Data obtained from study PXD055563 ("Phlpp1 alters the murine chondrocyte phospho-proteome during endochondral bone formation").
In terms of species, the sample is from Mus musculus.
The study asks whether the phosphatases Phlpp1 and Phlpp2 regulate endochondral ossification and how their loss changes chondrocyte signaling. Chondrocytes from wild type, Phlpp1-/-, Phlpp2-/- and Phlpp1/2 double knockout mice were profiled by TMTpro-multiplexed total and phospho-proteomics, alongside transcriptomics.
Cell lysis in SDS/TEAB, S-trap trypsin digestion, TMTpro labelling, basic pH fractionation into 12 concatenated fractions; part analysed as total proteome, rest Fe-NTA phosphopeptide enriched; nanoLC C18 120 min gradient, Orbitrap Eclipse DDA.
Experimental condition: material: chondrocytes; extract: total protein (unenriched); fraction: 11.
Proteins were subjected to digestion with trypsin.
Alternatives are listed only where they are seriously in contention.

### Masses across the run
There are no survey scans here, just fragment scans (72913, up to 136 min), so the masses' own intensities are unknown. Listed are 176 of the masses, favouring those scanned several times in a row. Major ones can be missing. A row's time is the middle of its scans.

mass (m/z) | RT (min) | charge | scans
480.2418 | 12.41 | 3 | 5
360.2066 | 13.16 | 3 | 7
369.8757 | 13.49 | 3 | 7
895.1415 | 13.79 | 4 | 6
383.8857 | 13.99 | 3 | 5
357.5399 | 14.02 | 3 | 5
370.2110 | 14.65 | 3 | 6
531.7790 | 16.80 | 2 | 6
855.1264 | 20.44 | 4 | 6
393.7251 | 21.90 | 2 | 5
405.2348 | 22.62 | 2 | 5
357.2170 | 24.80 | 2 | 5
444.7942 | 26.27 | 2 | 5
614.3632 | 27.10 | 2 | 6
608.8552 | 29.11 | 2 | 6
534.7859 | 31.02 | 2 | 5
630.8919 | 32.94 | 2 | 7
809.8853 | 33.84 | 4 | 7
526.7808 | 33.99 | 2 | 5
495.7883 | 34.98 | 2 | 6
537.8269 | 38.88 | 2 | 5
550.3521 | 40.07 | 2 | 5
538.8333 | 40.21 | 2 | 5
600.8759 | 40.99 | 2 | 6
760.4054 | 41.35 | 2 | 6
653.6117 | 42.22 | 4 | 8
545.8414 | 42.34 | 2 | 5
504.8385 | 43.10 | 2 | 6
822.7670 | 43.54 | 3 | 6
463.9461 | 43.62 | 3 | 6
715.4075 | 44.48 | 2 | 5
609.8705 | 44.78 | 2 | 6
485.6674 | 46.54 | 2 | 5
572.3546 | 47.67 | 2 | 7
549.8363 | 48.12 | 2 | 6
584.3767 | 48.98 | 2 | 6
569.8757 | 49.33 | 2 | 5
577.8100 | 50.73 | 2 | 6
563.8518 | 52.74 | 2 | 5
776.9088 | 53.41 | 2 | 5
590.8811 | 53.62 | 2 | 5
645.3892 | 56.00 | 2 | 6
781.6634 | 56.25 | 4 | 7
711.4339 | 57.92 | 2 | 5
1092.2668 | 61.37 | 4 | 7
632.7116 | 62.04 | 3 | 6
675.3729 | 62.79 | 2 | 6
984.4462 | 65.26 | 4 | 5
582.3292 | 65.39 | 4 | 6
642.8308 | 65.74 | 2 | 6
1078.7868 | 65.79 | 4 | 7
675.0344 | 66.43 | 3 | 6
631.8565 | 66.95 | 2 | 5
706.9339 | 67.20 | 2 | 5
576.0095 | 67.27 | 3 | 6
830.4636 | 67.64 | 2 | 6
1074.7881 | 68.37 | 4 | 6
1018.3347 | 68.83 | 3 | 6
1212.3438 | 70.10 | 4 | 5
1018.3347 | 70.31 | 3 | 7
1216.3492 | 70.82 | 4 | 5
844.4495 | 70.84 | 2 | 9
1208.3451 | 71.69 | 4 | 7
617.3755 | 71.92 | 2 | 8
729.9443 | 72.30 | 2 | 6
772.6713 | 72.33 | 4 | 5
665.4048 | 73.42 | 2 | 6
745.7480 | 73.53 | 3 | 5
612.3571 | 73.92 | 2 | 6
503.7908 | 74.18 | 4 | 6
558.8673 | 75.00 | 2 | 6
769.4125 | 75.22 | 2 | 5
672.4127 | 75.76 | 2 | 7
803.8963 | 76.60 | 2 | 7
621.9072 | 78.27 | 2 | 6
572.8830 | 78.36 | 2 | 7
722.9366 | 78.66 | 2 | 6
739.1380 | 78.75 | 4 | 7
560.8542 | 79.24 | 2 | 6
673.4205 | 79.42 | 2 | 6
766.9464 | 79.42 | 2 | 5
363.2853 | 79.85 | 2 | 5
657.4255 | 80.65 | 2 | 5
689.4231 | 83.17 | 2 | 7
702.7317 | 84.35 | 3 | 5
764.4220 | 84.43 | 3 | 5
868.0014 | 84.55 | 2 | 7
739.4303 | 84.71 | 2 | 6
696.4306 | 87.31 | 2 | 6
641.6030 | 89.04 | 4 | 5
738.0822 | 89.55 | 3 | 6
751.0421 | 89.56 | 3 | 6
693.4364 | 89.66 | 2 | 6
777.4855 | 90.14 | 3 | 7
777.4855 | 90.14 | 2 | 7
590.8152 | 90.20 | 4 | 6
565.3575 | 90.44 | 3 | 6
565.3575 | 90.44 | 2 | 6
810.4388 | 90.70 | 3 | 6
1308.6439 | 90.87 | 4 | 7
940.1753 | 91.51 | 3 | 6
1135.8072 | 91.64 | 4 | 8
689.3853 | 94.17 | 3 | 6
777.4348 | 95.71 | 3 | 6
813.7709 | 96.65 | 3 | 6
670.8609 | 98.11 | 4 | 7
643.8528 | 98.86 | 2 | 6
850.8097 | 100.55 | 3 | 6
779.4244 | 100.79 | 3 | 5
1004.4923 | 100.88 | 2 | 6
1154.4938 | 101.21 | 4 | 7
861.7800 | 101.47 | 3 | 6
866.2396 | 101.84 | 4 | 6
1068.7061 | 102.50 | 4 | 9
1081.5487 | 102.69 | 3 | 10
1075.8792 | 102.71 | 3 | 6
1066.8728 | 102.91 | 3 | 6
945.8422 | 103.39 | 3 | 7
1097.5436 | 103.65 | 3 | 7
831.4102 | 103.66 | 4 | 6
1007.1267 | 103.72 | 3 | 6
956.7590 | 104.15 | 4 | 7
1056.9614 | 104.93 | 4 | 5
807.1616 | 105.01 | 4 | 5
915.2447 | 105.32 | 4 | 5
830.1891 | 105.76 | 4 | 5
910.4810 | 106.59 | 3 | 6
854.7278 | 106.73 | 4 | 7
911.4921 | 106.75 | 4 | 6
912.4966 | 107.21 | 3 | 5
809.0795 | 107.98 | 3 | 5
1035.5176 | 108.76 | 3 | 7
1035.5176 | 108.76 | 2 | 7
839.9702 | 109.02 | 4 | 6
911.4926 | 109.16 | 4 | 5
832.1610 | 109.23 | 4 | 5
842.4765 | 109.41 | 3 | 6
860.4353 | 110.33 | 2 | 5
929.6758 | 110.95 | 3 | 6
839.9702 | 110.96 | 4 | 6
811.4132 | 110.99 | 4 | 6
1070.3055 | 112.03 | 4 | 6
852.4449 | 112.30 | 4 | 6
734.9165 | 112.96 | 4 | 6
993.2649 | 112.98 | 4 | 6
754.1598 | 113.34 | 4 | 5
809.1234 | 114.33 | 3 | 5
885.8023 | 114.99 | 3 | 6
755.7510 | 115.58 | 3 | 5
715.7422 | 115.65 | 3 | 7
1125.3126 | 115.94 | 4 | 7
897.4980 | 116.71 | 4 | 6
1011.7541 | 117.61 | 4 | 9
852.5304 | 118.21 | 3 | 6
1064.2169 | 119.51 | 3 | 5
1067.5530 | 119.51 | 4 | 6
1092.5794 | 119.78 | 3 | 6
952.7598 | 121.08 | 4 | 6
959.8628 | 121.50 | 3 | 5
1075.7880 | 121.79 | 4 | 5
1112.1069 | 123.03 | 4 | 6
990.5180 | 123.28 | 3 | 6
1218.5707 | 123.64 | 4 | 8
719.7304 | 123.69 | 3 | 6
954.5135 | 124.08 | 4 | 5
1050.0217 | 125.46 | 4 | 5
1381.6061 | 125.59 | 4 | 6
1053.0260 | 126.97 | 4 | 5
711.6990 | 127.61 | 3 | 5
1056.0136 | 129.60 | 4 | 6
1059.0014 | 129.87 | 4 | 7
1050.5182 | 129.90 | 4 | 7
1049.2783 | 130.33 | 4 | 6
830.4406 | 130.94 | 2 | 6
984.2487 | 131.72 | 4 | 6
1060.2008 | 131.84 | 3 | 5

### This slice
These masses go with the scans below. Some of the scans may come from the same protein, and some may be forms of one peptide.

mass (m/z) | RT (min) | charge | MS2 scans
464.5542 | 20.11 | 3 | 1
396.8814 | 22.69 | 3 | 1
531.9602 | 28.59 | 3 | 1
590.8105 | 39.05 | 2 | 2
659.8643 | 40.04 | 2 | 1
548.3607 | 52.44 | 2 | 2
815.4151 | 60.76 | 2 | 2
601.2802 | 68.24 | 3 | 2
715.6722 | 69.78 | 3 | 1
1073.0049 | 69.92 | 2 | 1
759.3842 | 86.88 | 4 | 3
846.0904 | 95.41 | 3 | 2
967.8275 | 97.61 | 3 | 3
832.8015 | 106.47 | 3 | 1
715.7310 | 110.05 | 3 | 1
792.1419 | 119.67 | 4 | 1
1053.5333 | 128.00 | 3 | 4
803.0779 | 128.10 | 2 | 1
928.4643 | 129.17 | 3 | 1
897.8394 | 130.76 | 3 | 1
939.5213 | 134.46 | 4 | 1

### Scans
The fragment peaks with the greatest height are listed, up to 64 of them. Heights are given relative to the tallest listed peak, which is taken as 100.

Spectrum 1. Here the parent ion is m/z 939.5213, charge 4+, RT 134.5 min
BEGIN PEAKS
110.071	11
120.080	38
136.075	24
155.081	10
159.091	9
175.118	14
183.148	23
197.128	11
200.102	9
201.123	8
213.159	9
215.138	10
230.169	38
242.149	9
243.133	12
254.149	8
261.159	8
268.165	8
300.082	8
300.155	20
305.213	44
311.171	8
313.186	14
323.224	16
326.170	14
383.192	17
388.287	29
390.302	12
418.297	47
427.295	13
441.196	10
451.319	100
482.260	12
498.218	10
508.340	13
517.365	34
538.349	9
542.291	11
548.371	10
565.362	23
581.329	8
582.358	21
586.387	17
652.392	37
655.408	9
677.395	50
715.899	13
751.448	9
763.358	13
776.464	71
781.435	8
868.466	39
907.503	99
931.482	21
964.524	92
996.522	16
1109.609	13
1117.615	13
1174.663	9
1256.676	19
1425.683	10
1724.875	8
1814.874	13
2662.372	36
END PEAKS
Top candidate: [TMTpro]-IVC[Carbamidomethyl]VMGPIDDSVASLVIAQLLFLQSESNK[TMTpro]
Conf.: firm, 99%
Not ruled out: none found
Peak identities: 451.319 is y1; 907.503 is b5; 964.524 is b6; 776.464 is b4; 677.395 is b3; 418.297 is b1; 305.213 is tag ion; 868.466 is y5; 120.080 is imm. F; 652.392 is y3; 517.365 is b2; 565.362 is y2; 1256.676 is y8; 383.192 is int GPID; 996.522 is y6; 326.170 is int PID; 313.186 is int IAQ; 1109.609 is y7; 390.302 is a1; 155.081 is int GP; 441.196 is int PIDD; 242.149 is int QL; 1174.663 is b8; 213.159 is int LV; 200.102 is int AQ; 781.435 is y4; 268.165 is int GPI; 201.123 is int SL; 261.159 is int LF

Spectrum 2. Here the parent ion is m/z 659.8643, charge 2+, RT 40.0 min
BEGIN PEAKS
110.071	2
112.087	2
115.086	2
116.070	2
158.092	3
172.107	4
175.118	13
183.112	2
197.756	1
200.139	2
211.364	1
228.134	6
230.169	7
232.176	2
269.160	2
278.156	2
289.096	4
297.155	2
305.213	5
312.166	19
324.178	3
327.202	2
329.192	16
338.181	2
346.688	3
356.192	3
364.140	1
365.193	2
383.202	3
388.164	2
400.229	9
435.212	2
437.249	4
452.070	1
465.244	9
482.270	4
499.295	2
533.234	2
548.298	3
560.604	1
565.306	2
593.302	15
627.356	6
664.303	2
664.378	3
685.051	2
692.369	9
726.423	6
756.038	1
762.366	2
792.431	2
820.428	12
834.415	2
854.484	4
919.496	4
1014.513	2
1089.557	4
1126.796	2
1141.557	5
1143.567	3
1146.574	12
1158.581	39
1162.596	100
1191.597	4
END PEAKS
Top candidate: [TMTpro]-C[Carbamidomethyl]QVQVAPGR
Conf.: firm, 99%
Not ruled out: none found
Peak identities: 312.166 is y3-NH3; 329.192 is y3; 593.302 is b2; 175.118 is y1; 820.428 is b4; 692.369 is b3; 465.244 is b1; 400.229 is y4; 726.423 is y7; 627.356 is y6; 305.213 is tag ion; 919.496 is b5; 437.249 is a1; 854.484 is y8; 482.270 is y5-NH3; 664.378 is a3; 158.092 is y1-NH3; 383.202 is y4-NH3; 356.192 is int QVQ; 499.295 is y5; 112.087 is imm. R-NH3; 565.306 is a2; 327.202 is int VQV; 792.431 is a4

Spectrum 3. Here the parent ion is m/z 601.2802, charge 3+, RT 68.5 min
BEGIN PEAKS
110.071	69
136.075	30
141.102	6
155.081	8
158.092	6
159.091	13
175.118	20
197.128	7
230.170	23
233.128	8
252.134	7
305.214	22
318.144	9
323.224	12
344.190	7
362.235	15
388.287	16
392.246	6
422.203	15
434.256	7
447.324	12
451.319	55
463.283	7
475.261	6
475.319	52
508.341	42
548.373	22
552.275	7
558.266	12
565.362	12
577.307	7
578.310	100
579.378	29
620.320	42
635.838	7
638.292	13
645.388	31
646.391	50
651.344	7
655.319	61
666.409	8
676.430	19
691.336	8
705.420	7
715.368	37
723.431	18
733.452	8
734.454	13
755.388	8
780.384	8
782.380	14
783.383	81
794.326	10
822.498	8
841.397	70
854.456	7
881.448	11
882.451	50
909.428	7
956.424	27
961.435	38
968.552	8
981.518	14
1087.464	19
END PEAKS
Top candidate: [TMTpro]-SADHMDWPYGYR
Conf.: firm, 99%
Not ruled out: none found
Peak identities: 578.310 is b3; 841.397 is y6; 110.071 is imm. H; 655.319 is y5; 961.435 is b6; 715.368 is b4; 136.075 is imm. Y; 956.424 is y7; 305.214 is tag ion; 175.118 is y1; 1087.464 is y8; 638.292 is y5-NH3; 159.091 is imm. W; 558.266 is y4; 318.144 is int PYG; 463.283 is b2; 392.246 is b1; 158.092 is y1-NH3
Apparently also in the isolation window: [TMTpro]-EGEYVVVGTNK[TMTpro]/3 at m/z 601.68, with 451.319 is y1; 565.362 is y2; 620.320 is b3; 666.409 is y3; 723.431 is y4; 783.383 is b4; 822.498 is y5; 882.451 is b5; 981.518 is b6

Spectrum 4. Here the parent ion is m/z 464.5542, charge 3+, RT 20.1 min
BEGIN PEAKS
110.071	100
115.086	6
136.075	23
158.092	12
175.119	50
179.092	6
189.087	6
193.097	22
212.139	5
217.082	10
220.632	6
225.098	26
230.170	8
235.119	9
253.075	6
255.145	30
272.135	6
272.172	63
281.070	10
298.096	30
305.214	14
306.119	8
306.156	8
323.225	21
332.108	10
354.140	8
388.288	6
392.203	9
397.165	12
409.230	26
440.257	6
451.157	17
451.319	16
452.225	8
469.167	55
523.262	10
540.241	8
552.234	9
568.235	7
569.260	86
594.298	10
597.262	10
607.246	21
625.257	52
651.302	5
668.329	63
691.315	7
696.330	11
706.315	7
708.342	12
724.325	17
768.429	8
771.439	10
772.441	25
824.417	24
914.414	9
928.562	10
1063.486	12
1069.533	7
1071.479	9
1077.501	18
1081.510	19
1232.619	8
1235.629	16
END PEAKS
Top candidate: HSEDVGVVC[Carbamidomethyl]HPR
Conf.: firm, 99%
Not ruled out: none found
Peak identities: 110.071 is imm. H; 569.260 is y4; 668.329 is y5; 272.172 is y2; 469.167 is b4; 625.257 is b6; 175.119 is y1; 255.145 is y2-NH3; 298.096 is int C[Carbamidomethyl]H; 225.098 is b2; 409.230 is y3; 824.417 is y7; 607.246 is b6-H2O; 451.157 is b4-H2O; 724.325 is b7; 158.092 is y1-NH3; 397.165 is int VC[Carbamidomethyl]H; 696.330 is p 2+; 332.108 is int SED; 217.082 is int SE; 597.262 is a6; 552.234 is y4-NH3; 235.119 is int HP; 392.203 is y3-NH3; 540.241 is a5; 354.140 is b3; 706.315 is b7-H2O; 568.235 is b5; 189.087 is int SE-CO; 651.302 is y5-NH3

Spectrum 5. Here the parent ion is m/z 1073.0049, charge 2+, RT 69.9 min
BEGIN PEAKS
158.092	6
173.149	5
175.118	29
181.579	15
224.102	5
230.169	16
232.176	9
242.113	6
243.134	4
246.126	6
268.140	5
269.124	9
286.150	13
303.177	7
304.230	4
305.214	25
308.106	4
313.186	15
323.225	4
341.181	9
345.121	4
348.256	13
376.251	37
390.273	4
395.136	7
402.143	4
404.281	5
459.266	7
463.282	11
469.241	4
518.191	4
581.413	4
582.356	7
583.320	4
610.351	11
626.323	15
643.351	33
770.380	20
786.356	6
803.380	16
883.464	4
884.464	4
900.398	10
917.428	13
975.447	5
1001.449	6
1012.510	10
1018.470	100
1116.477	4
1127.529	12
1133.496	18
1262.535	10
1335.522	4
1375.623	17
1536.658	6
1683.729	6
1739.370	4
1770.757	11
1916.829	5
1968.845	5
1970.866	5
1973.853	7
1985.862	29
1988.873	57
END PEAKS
Top candidate: [TMTpro]-ASFC[Carbamidomethyl]LEDTNC[Carbamidomethyl]PSGVQR
Conf.: firm, 99%
Not ruled out: none found
Peak identities: 1018.470 is y9; 376.251 is b1; 643.351 is y6; 175.118 is y1; 305.214 is tag ion; 770.380 is b4; 1133.496 is y10; 1375.623 is y12; 803.380 is y7; 626.323 is y6-NH3; 286.150 is y2-NH3; 917.428 is y8; 348.256 is a1; 1127.529 is b7; 610.351 is b3; 463.282 is b2; 1012.510 is b6; 900.398 is y8-NH3; 1262.535 is y11; 341.181 is int PSGV; 459.266 is y4; 303.177 is y2; 582.356 is a3; 395.136 is int SFC[Carbamidomethyl]; 158.092 is y1-NH3; 1001.449 is y9-NH3; 786.356 is y7-NH3; 242.113 is int PSG; 224.102 is int PSG-H2O; 1116.477 is y10-NH3; 308.106 is int FC[Carbamidomethyl]; 884.464 is b5 M+1; 518.191 is int C[Carbamidomethyl]LED; 402.143 is int C[Carbamidomethyl]PSG; 469.241 is int PSGVQ; 243.134 is int LE; 883.464 is b5; 345.121 is int C[Carbamidomethyl]PS

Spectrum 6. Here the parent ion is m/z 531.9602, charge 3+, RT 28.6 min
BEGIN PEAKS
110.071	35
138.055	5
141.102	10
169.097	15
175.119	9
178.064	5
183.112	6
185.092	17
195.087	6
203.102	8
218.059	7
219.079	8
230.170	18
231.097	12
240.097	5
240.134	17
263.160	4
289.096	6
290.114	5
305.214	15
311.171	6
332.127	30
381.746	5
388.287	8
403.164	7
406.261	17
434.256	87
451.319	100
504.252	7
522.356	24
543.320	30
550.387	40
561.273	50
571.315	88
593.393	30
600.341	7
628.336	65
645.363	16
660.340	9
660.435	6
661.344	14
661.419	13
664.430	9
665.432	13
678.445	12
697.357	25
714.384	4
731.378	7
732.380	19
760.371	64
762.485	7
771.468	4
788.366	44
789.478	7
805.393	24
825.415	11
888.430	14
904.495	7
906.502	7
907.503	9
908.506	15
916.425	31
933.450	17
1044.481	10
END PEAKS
Top candidate: [TMTpro]-EHGC[Carbamidomethyl]QQVK[TMTpro]
Conf.: firm, 99%
Not ruled out: none found
Peak identities: 451.319 is y1; 571.315 is b2; 434.256 is b1; 628.336 is b3; 760.371 is a4; 788.366 is b4; 550.387 is y2; 110.071 is imm. H; 916.425 is b5; 543.320 is a2; 406.261 is a1; 305.214 is tag ion; 888.430 is a5; 661.419 is y3-NH3; 678.445 is y3; 1044.481 is b6; 600.341 is a3; 789.478 is y4-NH3; 218.059 is int GC[Carbamidomethyl]; 660.435 is y3-H2O; 289.096 is int C[Carbamidomethyl]Q; 195.087 is int HG

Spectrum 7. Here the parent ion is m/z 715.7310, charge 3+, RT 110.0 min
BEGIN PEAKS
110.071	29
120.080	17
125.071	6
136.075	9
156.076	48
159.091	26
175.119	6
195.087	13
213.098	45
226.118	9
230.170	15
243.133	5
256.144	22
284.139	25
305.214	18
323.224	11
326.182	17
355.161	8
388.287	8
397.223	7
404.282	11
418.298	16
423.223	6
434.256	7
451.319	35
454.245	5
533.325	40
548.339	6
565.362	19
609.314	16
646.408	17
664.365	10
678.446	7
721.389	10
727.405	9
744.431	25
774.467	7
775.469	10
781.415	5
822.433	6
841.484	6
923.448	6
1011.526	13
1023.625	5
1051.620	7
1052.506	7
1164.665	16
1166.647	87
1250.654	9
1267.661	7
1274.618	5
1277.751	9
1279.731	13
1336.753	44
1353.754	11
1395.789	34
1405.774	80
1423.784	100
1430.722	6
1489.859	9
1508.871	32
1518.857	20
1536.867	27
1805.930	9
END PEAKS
Top candidate: [TMTpro]-RPGEPPLDLGSIPWLGH
Conf.: firm, 99%
Not ruled out: none found
Peak identities: 1423.784 is b11; 1166.647 is b8; 1405.774 is b11-H2O; 156.076 is y1; 213.098 is y2; 1336.753 is b10; 1395.789 is a11; 1508.871 is a12; 110.071 is imm. H; 1536.867 is b12; 159.091 is imm. W; 284.139 is int PW; 744.431 is b4; 256.144 is int PW-CO; 1518.857 is b12-H2O; 305.214 is tag ion; 326.182 is y3; 609.314 is y5; 195.087 is y2-H2O; 1279.731 is b9; 727.405 is b4-NH3; 397.223 is int IPW; 1051.620 is b7; 841.484 is b5; 423.223 is int PPLD; 1023.625 is a7; 454.245 is int PWLG

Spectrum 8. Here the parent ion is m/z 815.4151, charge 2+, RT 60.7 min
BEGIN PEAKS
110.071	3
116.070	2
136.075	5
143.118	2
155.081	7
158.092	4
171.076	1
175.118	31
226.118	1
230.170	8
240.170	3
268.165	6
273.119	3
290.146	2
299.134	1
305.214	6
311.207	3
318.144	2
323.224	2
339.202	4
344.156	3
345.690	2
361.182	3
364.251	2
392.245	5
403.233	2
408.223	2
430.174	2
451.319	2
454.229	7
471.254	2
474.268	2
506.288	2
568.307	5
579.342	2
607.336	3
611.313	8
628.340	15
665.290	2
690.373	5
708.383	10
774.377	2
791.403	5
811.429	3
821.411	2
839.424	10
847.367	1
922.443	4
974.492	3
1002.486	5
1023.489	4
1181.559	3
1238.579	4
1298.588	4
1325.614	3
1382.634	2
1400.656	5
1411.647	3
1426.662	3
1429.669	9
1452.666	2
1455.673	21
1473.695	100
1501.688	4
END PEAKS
Top candidate: [TMTpro]-SGGTTMYPGIADR
Conf.: tentative, 50%
Not ruled out: [TMTpro]-SGGTTMYPGLADR (tentative, 50%)
Peak identities, assuming the first: 175.118 is y1; 628.340 is y6; 708.383 is b5; 839.424 is b6; 611.313 is y6-NH3; 454.229 is int PGIAD; 268.165 is int PGI; 305.214 is tag ion; 136.075 is imm. Y; 791.403 is y7; 690.373 is b5-H2O; 392.245 is b1; 1002.486 is b7; 1238.579 is y12; 922.443 is y8; 158.092 is y1-NH3; 1023.489 is y9; 339.202 is int PGIA; 811.429 is a6; 273.119 is y2-NH3; 344.156 is y3-NH3; 974.492 is a7; 607.336 is b4; 1181.559 is y11; 361.182 is y3; 821.411 is b6-H2O; 774.377 is y7-NH3; 506.288 is b3; 474.268 is y4; 579.342 is a4; 290.146 is y2; 364.251 is a1; 318.144 is int YPG

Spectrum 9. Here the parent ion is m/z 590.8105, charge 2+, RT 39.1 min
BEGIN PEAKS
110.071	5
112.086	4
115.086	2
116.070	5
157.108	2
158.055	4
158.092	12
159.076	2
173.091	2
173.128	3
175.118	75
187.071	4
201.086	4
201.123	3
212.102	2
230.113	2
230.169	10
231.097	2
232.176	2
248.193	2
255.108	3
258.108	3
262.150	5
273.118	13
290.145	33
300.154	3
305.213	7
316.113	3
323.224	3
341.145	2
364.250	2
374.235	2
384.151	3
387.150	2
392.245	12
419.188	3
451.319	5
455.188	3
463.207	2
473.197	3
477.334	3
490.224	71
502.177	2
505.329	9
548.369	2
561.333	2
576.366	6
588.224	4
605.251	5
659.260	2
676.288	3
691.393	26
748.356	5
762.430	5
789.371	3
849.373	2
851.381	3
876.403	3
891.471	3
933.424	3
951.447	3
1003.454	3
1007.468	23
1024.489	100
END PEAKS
Top candidate: [TMTpro]-SIADAEDR
Conf.: firm, 99%
Not ruled out: none found
Peak identities: 175.118 is y1; 490.224 is y4; 290.145 is y2; 691.393 is b4; 273.118 is y2-NH3; 392.245 is b1; 158.092 is y1-NH3; 505.329 is b2; 305.213 is tag ion; 576.366 is b3; 762.430 is b5; 605.251 is y5; 187.071 is int AD; 201.086 is int AE; 112.086 is imm. R-NH3; 588.224 is y5-NH3; 676.288 is y6; 789.371 is y7; 473.197 is y4-NH3; 419.188 is y3; 316.113 is int DAE; 891.471 is b6; 300.154 is int IAD; 477.334 is a2; 258.108 is int ADA; 159.076 is int AD-CO; 173.091 is int AE-CO; 548.369 is a3; 387.150 is int ADAE; 157.108 is y1-H2O; 364.250 is a1; 659.260 is y6-NH3

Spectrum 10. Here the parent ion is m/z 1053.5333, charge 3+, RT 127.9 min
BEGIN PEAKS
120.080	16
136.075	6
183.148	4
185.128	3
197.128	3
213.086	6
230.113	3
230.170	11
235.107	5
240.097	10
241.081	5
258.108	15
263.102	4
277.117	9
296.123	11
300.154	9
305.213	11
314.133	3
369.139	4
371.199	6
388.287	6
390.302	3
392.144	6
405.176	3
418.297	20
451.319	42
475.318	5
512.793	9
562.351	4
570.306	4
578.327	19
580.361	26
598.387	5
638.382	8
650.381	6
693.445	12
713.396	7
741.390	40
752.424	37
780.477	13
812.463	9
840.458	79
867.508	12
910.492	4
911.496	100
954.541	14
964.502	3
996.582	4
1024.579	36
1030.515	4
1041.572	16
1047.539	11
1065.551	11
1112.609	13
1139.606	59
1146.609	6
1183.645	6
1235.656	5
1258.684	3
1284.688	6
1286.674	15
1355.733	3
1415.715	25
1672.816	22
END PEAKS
Top candidate: [TMTpro]-LC[Carbamidomethyl]YVALDFEQEMATAASSSSLEK[TMTpro]
Conf.: firm, 99%
Not ruled out: none found
Peak identities: 911.496 is b5; 840.458 is b4; 1139.606 is b7; 451.319 is y1; 741.390 is b3; 1024.579 is b6; 580.361 is y2; 1415.715 is b9; 1672.816 is b11; 418.297 is b1; 578.327 is b2; 120.080 is imm. F; 1041.572 is y7; 1286.674 is b8; 258.108 is int EQ; 954.541 is y6; 780.477 is y4; 1112.609 is y8; 867.508 is y5; 693.445 is y3; 305.213 is tag ion; 240.097 is int EQ-H2O; 300.154 is int ALD; 812.463 is a4; 277.117 is int FE; 713.396 is a3; 1183.645 is y9; 1284.688 is y10; 392.144 is int DFE; 136.075 is imm. Y; 235.107 is int DF-CO; 263.102 is int DF; 996.582 is a6; 562.351 is y2-H2O; 405.176 is int FEQ; 390.302 is a1; 1258.684 is a8; 1355.733 is y11; 185.128 is int AL; 230.113 is int AAS

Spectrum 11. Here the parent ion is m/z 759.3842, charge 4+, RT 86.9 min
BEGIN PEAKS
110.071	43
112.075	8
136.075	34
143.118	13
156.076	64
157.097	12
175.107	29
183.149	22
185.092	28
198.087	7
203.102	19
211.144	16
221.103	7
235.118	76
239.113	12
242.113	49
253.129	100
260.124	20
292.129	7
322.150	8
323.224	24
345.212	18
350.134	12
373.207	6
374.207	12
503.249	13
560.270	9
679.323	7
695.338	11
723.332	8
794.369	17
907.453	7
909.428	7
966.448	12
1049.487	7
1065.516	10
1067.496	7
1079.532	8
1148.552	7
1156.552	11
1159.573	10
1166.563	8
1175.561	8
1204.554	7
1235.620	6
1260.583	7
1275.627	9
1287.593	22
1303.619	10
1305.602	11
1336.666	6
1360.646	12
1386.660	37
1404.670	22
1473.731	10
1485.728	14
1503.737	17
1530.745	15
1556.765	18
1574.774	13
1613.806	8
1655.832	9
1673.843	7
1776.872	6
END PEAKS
Top candidate: [TMTpro]-TTGIVMDSGDGVTHTVPIYEGYALPH
Conf.: tentative, 45%
Not ruled out: something else (tentative, 55%)
Peak identities: 253.129 is y2; 235.118 is y2-H2O; 156.076 is y1; 110.071 is imm. H; 136.075 is imm. Y; 503.249 is int PIYE; 350.134 is int YEG; 374.207 is int PIY; 1159.573 is y10; 560.270 is int PIYEG; 723.332 is int PIYEGY; 292.129 is int GYA; 1776.872 is b15

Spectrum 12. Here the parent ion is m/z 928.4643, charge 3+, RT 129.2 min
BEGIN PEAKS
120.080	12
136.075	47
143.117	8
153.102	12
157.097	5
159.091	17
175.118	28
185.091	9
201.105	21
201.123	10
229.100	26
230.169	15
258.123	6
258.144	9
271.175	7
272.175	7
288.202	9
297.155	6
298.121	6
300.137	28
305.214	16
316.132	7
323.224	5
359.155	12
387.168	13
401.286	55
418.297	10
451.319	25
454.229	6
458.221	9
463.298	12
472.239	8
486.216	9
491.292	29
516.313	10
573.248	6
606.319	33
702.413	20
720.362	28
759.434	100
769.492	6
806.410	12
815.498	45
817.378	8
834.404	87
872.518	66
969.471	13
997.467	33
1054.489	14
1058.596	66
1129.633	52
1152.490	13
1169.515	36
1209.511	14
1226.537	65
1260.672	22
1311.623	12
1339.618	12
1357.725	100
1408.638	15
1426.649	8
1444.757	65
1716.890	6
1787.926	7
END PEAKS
Top candidate: [TMTpro]-WDNNYGDGISPMAWIGSVDILR
Conf.: firm, 99%
Not ruled out: none found
Peak identities: 1357.725 is y12; 759.434 is y7; 834.404 is b4; 872.518 is y8; 1058.596 is y9; 1226.537 is b8; 1444.757 is y13; 401.286 is y3; 1129.633 is y10; 136.075 is imm. Y; 1169.515 is b7; 606.319 is b2; 997.467 is b5; 491.292 is b1; 720.362 is b3; 300.137 is int PMA; 175.118 is y1; 229.100 is int PM; 1260.672 is y11; 201.105 is int PM-CO; 702.413 is y6; 159.091 is imm. W; 305.214 is tag ion; 1408.638 is b10-H2O; 1054.489 is b6; 1209.511 is b8-NH3; 387.168 is int SPMA; 1152.490 is b7-NH3; 969.471 is a5; 1339.618 is b9; 359.155 is int GSVD; 463.298 is a1; 806.410 is a4; 1311.623 is a9; 516.313 is y4; 201.123 is int IS; 486.216 is int PMAW; 288.202 is y2; 185.091 is int SP; 258.144 is int GIS; 1426.649 is b10; 817.378 is b4-NH3; 316.132 is int SPM; 271.175 is y2-NH3; 298.121 is int SPM-H2O; 258.123 is int AW; 157.097 is int SP-CO

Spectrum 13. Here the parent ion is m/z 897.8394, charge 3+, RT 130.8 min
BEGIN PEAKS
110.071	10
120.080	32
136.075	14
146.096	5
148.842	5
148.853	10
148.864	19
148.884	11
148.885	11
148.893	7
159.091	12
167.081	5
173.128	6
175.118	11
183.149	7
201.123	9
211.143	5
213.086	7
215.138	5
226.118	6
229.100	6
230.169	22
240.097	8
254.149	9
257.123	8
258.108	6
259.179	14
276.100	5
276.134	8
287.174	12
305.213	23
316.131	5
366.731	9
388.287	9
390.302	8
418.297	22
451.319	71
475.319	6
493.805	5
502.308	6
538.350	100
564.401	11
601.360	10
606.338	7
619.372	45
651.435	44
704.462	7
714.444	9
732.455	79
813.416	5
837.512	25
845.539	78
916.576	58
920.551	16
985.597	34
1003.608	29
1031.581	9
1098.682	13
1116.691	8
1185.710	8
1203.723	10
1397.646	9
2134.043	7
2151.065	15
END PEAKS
Top candidate: [TMTpro]-IGGSILASLSTFQQM[Oxidation]WISK[TMTpro]
Conf.: firm, 99%
Not ruled out: none found
Peak identities: 538.350 is y2; 732.455 is b5; 845.539 is b6; 451.319 is y1; 916.576 is b7; 619.372 is b4; 651.435 is y3; 985.597 is b8-H2O; 120.080 is imm. F; 1003.608 is b8; 837.512 is y4; 305.213 is tag ion; 418.297 is b1; 920.551 is y5-CH4SO; 1098.682 is b9-H2O; 159.091 is imm. W; 601.360 is b4-H2O; 1203.723 is b10; 714.444 is b5-H2O; 201.123 is int SI; 257.123 is int QQ; 276.134 is int FQ; 1116.691 is b9; 1185.710 is b10-H2O; 390.302 is a1; 704.462 is a5; 475.319 is b2; 173.128 is int SI-CO; 276.100 is int QM[Oxidation]

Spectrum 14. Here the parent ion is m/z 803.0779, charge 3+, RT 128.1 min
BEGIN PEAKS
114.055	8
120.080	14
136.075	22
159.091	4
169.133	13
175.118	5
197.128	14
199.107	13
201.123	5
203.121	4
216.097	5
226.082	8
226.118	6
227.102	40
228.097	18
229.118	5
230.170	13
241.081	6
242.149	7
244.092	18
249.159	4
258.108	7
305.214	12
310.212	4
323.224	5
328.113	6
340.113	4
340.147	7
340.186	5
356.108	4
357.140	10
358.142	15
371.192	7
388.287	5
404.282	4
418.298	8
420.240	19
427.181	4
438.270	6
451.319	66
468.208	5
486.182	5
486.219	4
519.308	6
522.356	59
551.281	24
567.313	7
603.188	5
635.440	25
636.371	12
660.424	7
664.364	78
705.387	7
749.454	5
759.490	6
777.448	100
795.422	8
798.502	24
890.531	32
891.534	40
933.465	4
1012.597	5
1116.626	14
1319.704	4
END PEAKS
Top candidate: [Acetyl]-ANEEDDPVIQEIDVYLAK[TMTpro]
Conf.: firm, 99%
Not ruled out: none found
Peak identities: 451.319 is y1; 522.356 is y2; 635.440 is y3; 798.502 is y4; 136.075 is imm. Y; 228.097 is b2; 305.214 is tag ion; 357.140 is b3; 114.055 is b1; 567.313 is int PVIQE; 371.192 is int IQE; 328.113 is int DDP; 438.270 is int PVIQ; 1012.597 is y6; 486.182 is b4; 427.181 is int DDPV; 340.113 is b3-NH3; 310.212 is int PVI; 486.219 is int QEID

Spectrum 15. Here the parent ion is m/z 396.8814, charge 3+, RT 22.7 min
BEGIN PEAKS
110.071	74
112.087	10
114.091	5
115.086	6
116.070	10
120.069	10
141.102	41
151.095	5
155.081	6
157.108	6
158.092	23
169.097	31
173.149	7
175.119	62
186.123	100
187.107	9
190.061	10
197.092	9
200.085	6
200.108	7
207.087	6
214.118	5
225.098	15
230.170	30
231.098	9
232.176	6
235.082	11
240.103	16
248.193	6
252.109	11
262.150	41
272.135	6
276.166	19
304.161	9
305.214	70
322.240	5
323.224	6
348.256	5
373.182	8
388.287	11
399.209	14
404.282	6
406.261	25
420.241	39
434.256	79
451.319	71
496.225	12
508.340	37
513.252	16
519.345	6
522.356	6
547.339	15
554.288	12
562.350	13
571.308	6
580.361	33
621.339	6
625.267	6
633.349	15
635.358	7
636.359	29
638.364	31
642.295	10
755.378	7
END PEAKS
Top candidate: [TMTpro]-ELENHSR
Conf.: firm, 99%
Not ruled out: none found
Peak identities: 434.256 is b1; 110.071 is imm. H; 305.214 is tag ion; 175.119 is y1; 262.150 is y2; 406.261 is a1; 158.092 is y1-NH3; 513.252 is y4; 547.339 is b2; 399.209 is y3; 496.225 is y4-NH3; 112.087 is imm. R-NH3; 642.295 is y5; 200.108 is y3 2+; 755.378 is y6; 157.108 is y1-H2O; 519.345 is a2; 625.267 is y5-NH3

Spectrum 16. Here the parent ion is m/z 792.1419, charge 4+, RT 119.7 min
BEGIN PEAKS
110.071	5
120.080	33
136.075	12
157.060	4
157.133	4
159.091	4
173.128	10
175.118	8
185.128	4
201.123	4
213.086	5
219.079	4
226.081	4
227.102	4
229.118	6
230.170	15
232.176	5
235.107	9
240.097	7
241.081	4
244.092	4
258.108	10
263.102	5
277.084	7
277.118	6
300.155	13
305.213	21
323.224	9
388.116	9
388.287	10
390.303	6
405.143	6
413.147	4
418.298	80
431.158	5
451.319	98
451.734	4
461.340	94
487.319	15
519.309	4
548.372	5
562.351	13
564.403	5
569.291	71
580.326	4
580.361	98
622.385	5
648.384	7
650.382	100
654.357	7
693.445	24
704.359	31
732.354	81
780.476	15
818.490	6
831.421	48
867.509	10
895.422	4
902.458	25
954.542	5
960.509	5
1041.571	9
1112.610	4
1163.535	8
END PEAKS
Relative to scan 10, the neutral mass is about 6.96 Da heavier. Shared peaks include scan 10's y1, y2, y3, y4, y5, y6, y7 and y8.
Top candidate: [TMTpro]-LC[Trioxidation]YVALDFEQEM[Oxidation]ATAASSSSLEK[TMTpro]
Conf.: good, 90%
Not ruled out: none found
Peak identities: 451.319 is y1; 580.361 is y2; 732.354 is b3; 418.298 is b1; 569.291 is b2; 831.421 is b4; 120.080 is imm. F; 704.359 is a3; 902.458 is b5; 693.445 is y3; 305.213 is tag ion; 780.476 is y4; 562.351 is y2-H2O; 300.155 is int ALD; 136.075 is imm. Y; 867.509 is y5; 173.128 is int SL-CO; 258.108 is int EQ; 235.107 is int DF-CO; 1041.571 is y7; 240.097 is int EQ-H2O; 277.084 is int EM[Oxidation]; 405.143 is int QEM[Oxidation]; 277.118 is int FE; 390.303 is a1; 229.118 is int LD; 954.542 is y6; 263.102 is int DF; 201.123 is int SL; 157.133 is int AL-CO; 219.079 is int M[Oxidation]A; 185.128 is int AL; 1112.610 is y8

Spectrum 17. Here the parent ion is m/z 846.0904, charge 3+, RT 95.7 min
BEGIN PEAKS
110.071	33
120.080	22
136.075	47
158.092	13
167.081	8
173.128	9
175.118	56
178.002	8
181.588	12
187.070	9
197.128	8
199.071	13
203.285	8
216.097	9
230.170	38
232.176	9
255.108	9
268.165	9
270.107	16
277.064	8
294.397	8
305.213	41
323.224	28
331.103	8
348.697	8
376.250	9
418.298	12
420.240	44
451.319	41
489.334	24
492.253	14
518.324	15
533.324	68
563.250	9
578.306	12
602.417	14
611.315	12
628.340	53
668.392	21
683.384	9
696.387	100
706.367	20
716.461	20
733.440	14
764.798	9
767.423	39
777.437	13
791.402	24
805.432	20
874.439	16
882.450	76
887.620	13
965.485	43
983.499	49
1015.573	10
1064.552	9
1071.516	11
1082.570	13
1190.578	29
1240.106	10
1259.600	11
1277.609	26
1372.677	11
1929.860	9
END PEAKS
Top candidate: [TMTpro]-DLYAN[Deamidated]TVLSGGTTM[Oxidation]YPGIADR
Conf.: tentative, 50%
Not ruled out: [TMTpro]-DLYAN[Deamidated]TVLSGGTTM[Oxidation]YPGLADR (tentative, 50%)
Peak identities, assuming the first: 696.387 is b3; 882.450 is b5; 533.324 is b2; 175.118 is y1; 628.340 is y6; 983.499 is b6; 136.075 is imm. Y; 420.240 is b1; 965.485 is b6-H2O; 305.213 is tag ion; 767.423 is b4; 1190.578 is y12-CH4SO; 1277.609 is y13-CH4SO; 791.402 is y7; 668.392 is a3; 874.439 is y8-CH4SO; 158.092 is y1-NH3; 1082.570 is b7; 611.315 is y6-NH3; 216.097 is int GGT; 268.165 is int PGI; 1064.552 is b7-H2O; 187.070 is int AN[Deamidated]

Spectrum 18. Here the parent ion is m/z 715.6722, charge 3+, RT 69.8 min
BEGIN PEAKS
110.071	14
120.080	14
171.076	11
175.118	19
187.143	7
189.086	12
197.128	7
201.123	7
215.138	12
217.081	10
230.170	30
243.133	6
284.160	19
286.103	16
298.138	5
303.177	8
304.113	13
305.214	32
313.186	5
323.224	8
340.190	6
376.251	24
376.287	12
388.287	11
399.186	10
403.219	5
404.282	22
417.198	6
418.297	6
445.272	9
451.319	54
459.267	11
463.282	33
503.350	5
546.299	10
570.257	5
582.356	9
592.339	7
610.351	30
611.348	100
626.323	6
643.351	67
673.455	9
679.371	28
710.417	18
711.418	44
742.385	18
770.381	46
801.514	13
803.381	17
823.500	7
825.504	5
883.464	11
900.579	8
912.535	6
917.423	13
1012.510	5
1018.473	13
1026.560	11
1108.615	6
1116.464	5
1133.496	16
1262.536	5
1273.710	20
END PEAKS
Same neutral mass as scan 5, at another charge and at about the same time. Recurring here: scan 5's y2, y4, y6, y7, y8, y9, y10 and y11.
Top candidate: [TMTpro]-ASFC[Carbamidomethyl]LEDTNC[Carbamidomethyl]PSGVQR
Conf.: firm, 99%
Not ruled out: none found
Peak identities: 643.351 is y6; 770.381 is b4; 463.282 is b2; 305.214 is tag ion; 610.351 is b3; 376.251 is b1; 175.118 is y1; 742.385 is a4; 803.381 is y7; 1133.496 is y10; 120.080 is imm. F; 917.423 is y8; 1018.473 is y9; 883.464 is b5; 459.267 is y4; 546.299 is y5; 445.272 is b2-H2O; 582.356 is a3; 303.177 is y2; 592.339 is b3-H2O; 626.323 is y6-NH3; 1012.510 is b6; 1262.536 is y11; 1116.464 is y10-NH3

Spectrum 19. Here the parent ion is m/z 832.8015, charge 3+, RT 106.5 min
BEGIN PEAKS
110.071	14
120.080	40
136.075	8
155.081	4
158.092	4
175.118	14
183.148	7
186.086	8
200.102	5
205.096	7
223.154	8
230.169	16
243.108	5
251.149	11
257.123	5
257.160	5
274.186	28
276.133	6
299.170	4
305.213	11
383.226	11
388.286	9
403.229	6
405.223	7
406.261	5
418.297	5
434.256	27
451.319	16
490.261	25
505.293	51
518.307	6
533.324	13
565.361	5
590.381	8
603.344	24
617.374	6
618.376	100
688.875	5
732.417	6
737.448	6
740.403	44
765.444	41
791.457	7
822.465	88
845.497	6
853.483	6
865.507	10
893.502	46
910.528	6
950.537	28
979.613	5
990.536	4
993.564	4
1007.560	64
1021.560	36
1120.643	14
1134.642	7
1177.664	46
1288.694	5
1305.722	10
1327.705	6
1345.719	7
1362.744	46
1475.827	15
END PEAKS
Top candidate: [TMTpro]-EALFGAQLGQGLGPIHLSEVR
Conf.: firm, 99%
Not ruled out: none found
Peak identities: 618.376 is b3; 822.465 is b5; 1007.560 is y9; 505.293 is b2; 893.502 is b6; 1177.664 is y11; 1362.744 is y13; 740.403 is y6; 765.444 is b4; 120.080 is imm. F; 1021.560 is b7; 274.186 is y2; 950.537 is y8; 434.256 is b1; 490.261 is y4; 603.344 is y5; 1475.827 is y14; 175.118 is y1; 110.071 is imm. H; 1120.643 is y10; 251.149 is int IH; 305.213 is tag ion; 865.507 is a6; 1305.722 is y12; 186.086 is int GQ; 590.381 is a3; 223.154 is int IH-CO; 1345.719 is y13-NH3; 1134.642 is b8; 405.223 is int GPIH; 205.096 is int FG; 853.483 is y7; 737.448 is a4; 403.229 is y3; 276.133 is int FGA; 200.102 is int AQ; 243.108 is int GQG; 406.261 is a1; 257.123 is int GAQ; 257.160 is y2-NH3; 1288.694 is y12-NH3; 990.536 is y9-NH3; 155.081 is int GP; 299.170 is int QLG; 158.092 is y1-NH3; 993.564 is a7

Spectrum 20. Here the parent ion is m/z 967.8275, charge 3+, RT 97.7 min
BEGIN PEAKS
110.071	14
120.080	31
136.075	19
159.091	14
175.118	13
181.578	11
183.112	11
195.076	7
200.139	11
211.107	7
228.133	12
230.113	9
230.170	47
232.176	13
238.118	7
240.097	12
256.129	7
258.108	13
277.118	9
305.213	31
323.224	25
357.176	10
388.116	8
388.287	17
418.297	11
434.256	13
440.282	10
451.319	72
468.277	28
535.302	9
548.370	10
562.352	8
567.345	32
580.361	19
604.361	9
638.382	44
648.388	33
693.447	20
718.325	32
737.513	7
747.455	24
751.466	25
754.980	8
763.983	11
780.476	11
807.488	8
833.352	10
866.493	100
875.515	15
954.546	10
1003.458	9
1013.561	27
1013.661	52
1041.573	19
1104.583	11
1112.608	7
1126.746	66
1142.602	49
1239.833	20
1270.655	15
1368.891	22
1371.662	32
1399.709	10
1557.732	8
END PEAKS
Against scan 10, the neutral mass is about 257.12 Da lighter. The peaks in common include that scan's y1, y2, y3, y4, y6, y7 and y8.
Top candidate: [TMTpro]-YVALDFEQEM[Oxidation]ATAASSSSLEK[TMTpro]
Conf.: firm, 99%
Not ruled out: none found
Peak identities: 866.493 is b5; 451.319 is y1; 1142.602 is b7; 638.382 is b3; 567.345 is b2; 305.213 is tag ion; 120.080 is imm. F; 468.277 is b1; 1013.561 is b6; 751.466 is b4; 693.447 is y3; 136.075 is imm. Y; 1041.573 is y7; 580.361 is y2; 1270.655 is b8; 258.108 is int EQ; 434.256 is y5 2+; 240.097 is int EQ-H2O; 780.476 is y4; 1399.709 is b9; 440.282 is a1; 954.546 is y6; 277.118 is int FE; 230.113 is int AAS; 562.352 is y2-H2O; 1112.608 is y8

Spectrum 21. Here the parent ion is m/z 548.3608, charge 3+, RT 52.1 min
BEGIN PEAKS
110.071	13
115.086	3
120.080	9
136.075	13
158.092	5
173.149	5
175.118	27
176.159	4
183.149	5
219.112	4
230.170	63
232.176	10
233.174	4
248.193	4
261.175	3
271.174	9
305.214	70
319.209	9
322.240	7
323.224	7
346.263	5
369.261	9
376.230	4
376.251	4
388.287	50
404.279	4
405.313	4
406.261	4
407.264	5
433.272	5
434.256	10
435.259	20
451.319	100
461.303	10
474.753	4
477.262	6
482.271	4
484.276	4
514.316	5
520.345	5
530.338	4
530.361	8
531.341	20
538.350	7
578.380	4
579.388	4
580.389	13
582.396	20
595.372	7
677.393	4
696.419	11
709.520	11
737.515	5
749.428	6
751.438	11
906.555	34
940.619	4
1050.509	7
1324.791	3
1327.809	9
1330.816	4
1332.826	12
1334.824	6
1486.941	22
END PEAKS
Top candidate: [TMTpro]-K[TMTpro]PLTGSK[TMTpro]
Conf.: fair, 80%
Not ruled out: something else (speculative, 20%)
Peak identities: 451.319 is y1; 305.214 is tag ion; 906.555 is y6; 696.419 is y4; 709.520 is a1; 369.261 is b1 2+; 595.372 is y3; 538.350 is y2; 737.515 is b1; 520.345 is y2-H2O

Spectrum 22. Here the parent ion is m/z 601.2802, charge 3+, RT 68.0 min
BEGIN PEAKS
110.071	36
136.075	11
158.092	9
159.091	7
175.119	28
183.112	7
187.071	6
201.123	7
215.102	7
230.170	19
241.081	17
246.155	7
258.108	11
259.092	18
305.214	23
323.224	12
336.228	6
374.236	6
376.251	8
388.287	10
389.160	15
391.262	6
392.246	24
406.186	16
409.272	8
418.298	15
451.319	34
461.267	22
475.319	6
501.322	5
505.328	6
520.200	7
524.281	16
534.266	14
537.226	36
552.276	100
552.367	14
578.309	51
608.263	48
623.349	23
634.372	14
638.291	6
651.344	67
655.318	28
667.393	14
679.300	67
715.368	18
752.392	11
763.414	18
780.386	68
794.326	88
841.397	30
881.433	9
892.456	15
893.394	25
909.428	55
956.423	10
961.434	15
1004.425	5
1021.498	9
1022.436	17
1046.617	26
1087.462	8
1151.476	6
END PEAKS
Same precursor as scan 3. The peaks in common include scan 3's b3, b4, b6, y1, y5, y6, y7 and y8.
Top candidate: [TMTpro]-SADHMDWPYGYR
Conf.: firm, 99%
Not ruled out: none found
Peak identities: 578.309 is b3; 110.071 is imm. H; 841.397 is y6; 175.119 is y1; 655.318 is y5; 392.246 is b1; 305.214 is tag ion; 715.368 is b4; 961.434 is b6; 136.075 is imm. Y; 956.423 is y7; 158.092 is y1-NH3; 1087.462 is y8; 159.091 is imm. W; 638.291 is y5-NH3

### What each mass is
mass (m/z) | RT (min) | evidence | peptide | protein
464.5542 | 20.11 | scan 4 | HSEDVGVVC[Carbamidomethyl]HPR | Loxl4
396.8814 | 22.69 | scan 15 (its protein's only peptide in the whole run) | [TMTpro]-ELENHSR | Tfeb (rests on one peptide)
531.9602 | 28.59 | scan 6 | [TMTpro]-EHGC[Carbamidomethyl]QQVK[TMTpro] | Tgm2
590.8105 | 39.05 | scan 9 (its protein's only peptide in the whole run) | [TMTpro]-SIADAEDR | Mtpap (rests on one peptide)
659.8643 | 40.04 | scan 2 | [TMTpro]-C[Carbamidomethyl]QVQVAPGR | Loxl4
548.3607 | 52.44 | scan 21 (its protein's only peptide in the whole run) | [TMTpro]-K[TMTpro]PLTGSK[TMTpro] (uncertain) | Cog2, if the peptide is right (rests on one peptide)
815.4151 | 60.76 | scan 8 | [TMTpro]-SGGTTMYPGIADR (I or L uncertain) | Actg1 (or a close relative)
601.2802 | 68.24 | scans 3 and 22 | [TMTpro]-SADHMDWPYGYR | Loxl4
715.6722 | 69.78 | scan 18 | [TMTpro]-ASFC[Carbamidomethyl]LEDTNC[Carbamidomethyl]PSGVQR | Loxl4
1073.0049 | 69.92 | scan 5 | [TMTpro]-ASFC[Carbamidomethyl]LEDTNC[Carbamidomethyl]PSGVQR | Loxl4
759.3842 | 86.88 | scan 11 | [TMTpro]-TTGIVMDSGDGVTHTVPIYEGYALPH (only a guess) | Actg1 (or a close relative), if the peptide is right
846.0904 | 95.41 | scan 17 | [TMTpro]-DLYAN[Deamidated]TVLSGGTTM[Oxidation]YPGIADR (I or L uncertain) | Actg1 (or a close relative)
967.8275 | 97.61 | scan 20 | [TMTpro]-YVALDFEQEM[Oxidation]ATAASSSSLEK[TMTpro] | Actg1 (or a close relative)
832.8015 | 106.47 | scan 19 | [TMTpro]-EALFGAQLGQGLGPIHLSEVR | Loxl4
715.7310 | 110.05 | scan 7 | [TMTpro]-RPGEPPLDLGSIPWLGH | Ptgis
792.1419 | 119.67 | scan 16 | [TMTpro]-LC[Trioxidation]YVALDFEQEM[Oxidation]ATAASSSSLEK[TMTpro] | Actg1 (or a close relative)
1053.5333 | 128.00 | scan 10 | [TMTpro]-LC[Carbamidomethyl]YVALDFEQEMATAASSSSLEK[TMTpro] | Actg1 (or a close relative)
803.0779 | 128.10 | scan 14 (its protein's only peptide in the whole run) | [Acetyl]-ANEEDDPVIQEIDVYLAK[TMTpro] | Polr3e (rests on one peptide)
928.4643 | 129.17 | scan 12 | [TMTpro]-WDNNYGDGISPMAWIGSVDILR | Tgm2
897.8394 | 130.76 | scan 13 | [TMTpro]-IGGSILASLSTFQQM[Oxidation]WISK[TMTpro] | Actg1 (or a close relative)
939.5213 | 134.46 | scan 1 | [TMTpro]-IVC[Carbamidomethyl]VMGPIDDSVASLVIAQLLFLQSESNK[TMTpro] | Clpp

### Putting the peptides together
- Scans 2, 3, 4, 5, 18, 19 and 22: 5 peptides of Lysyl oxidase homolog 4 (Loxl4, Q924C6). These scans cover residues 125-136, 262-270, 360-380, 569-580 and 640-655 of its 757 residues.
- Scans 6 and 12: 2 peptides of Protein-glutamine gamma-glutamyltransferase 2 (Tgm2, P21981). These scans cover residues 241-262 and 266-273 of its 686 residues.
- Scans 8, 10, 13, 16, 17 and 20: 5 peptides of Actin, cytoplasmic 2 (Actg1, P63260). These scans cover residues 216-238, 292-312 and 341-359 of its 375 residues. Each could also come from a close relative. Scan 11 may belong here too.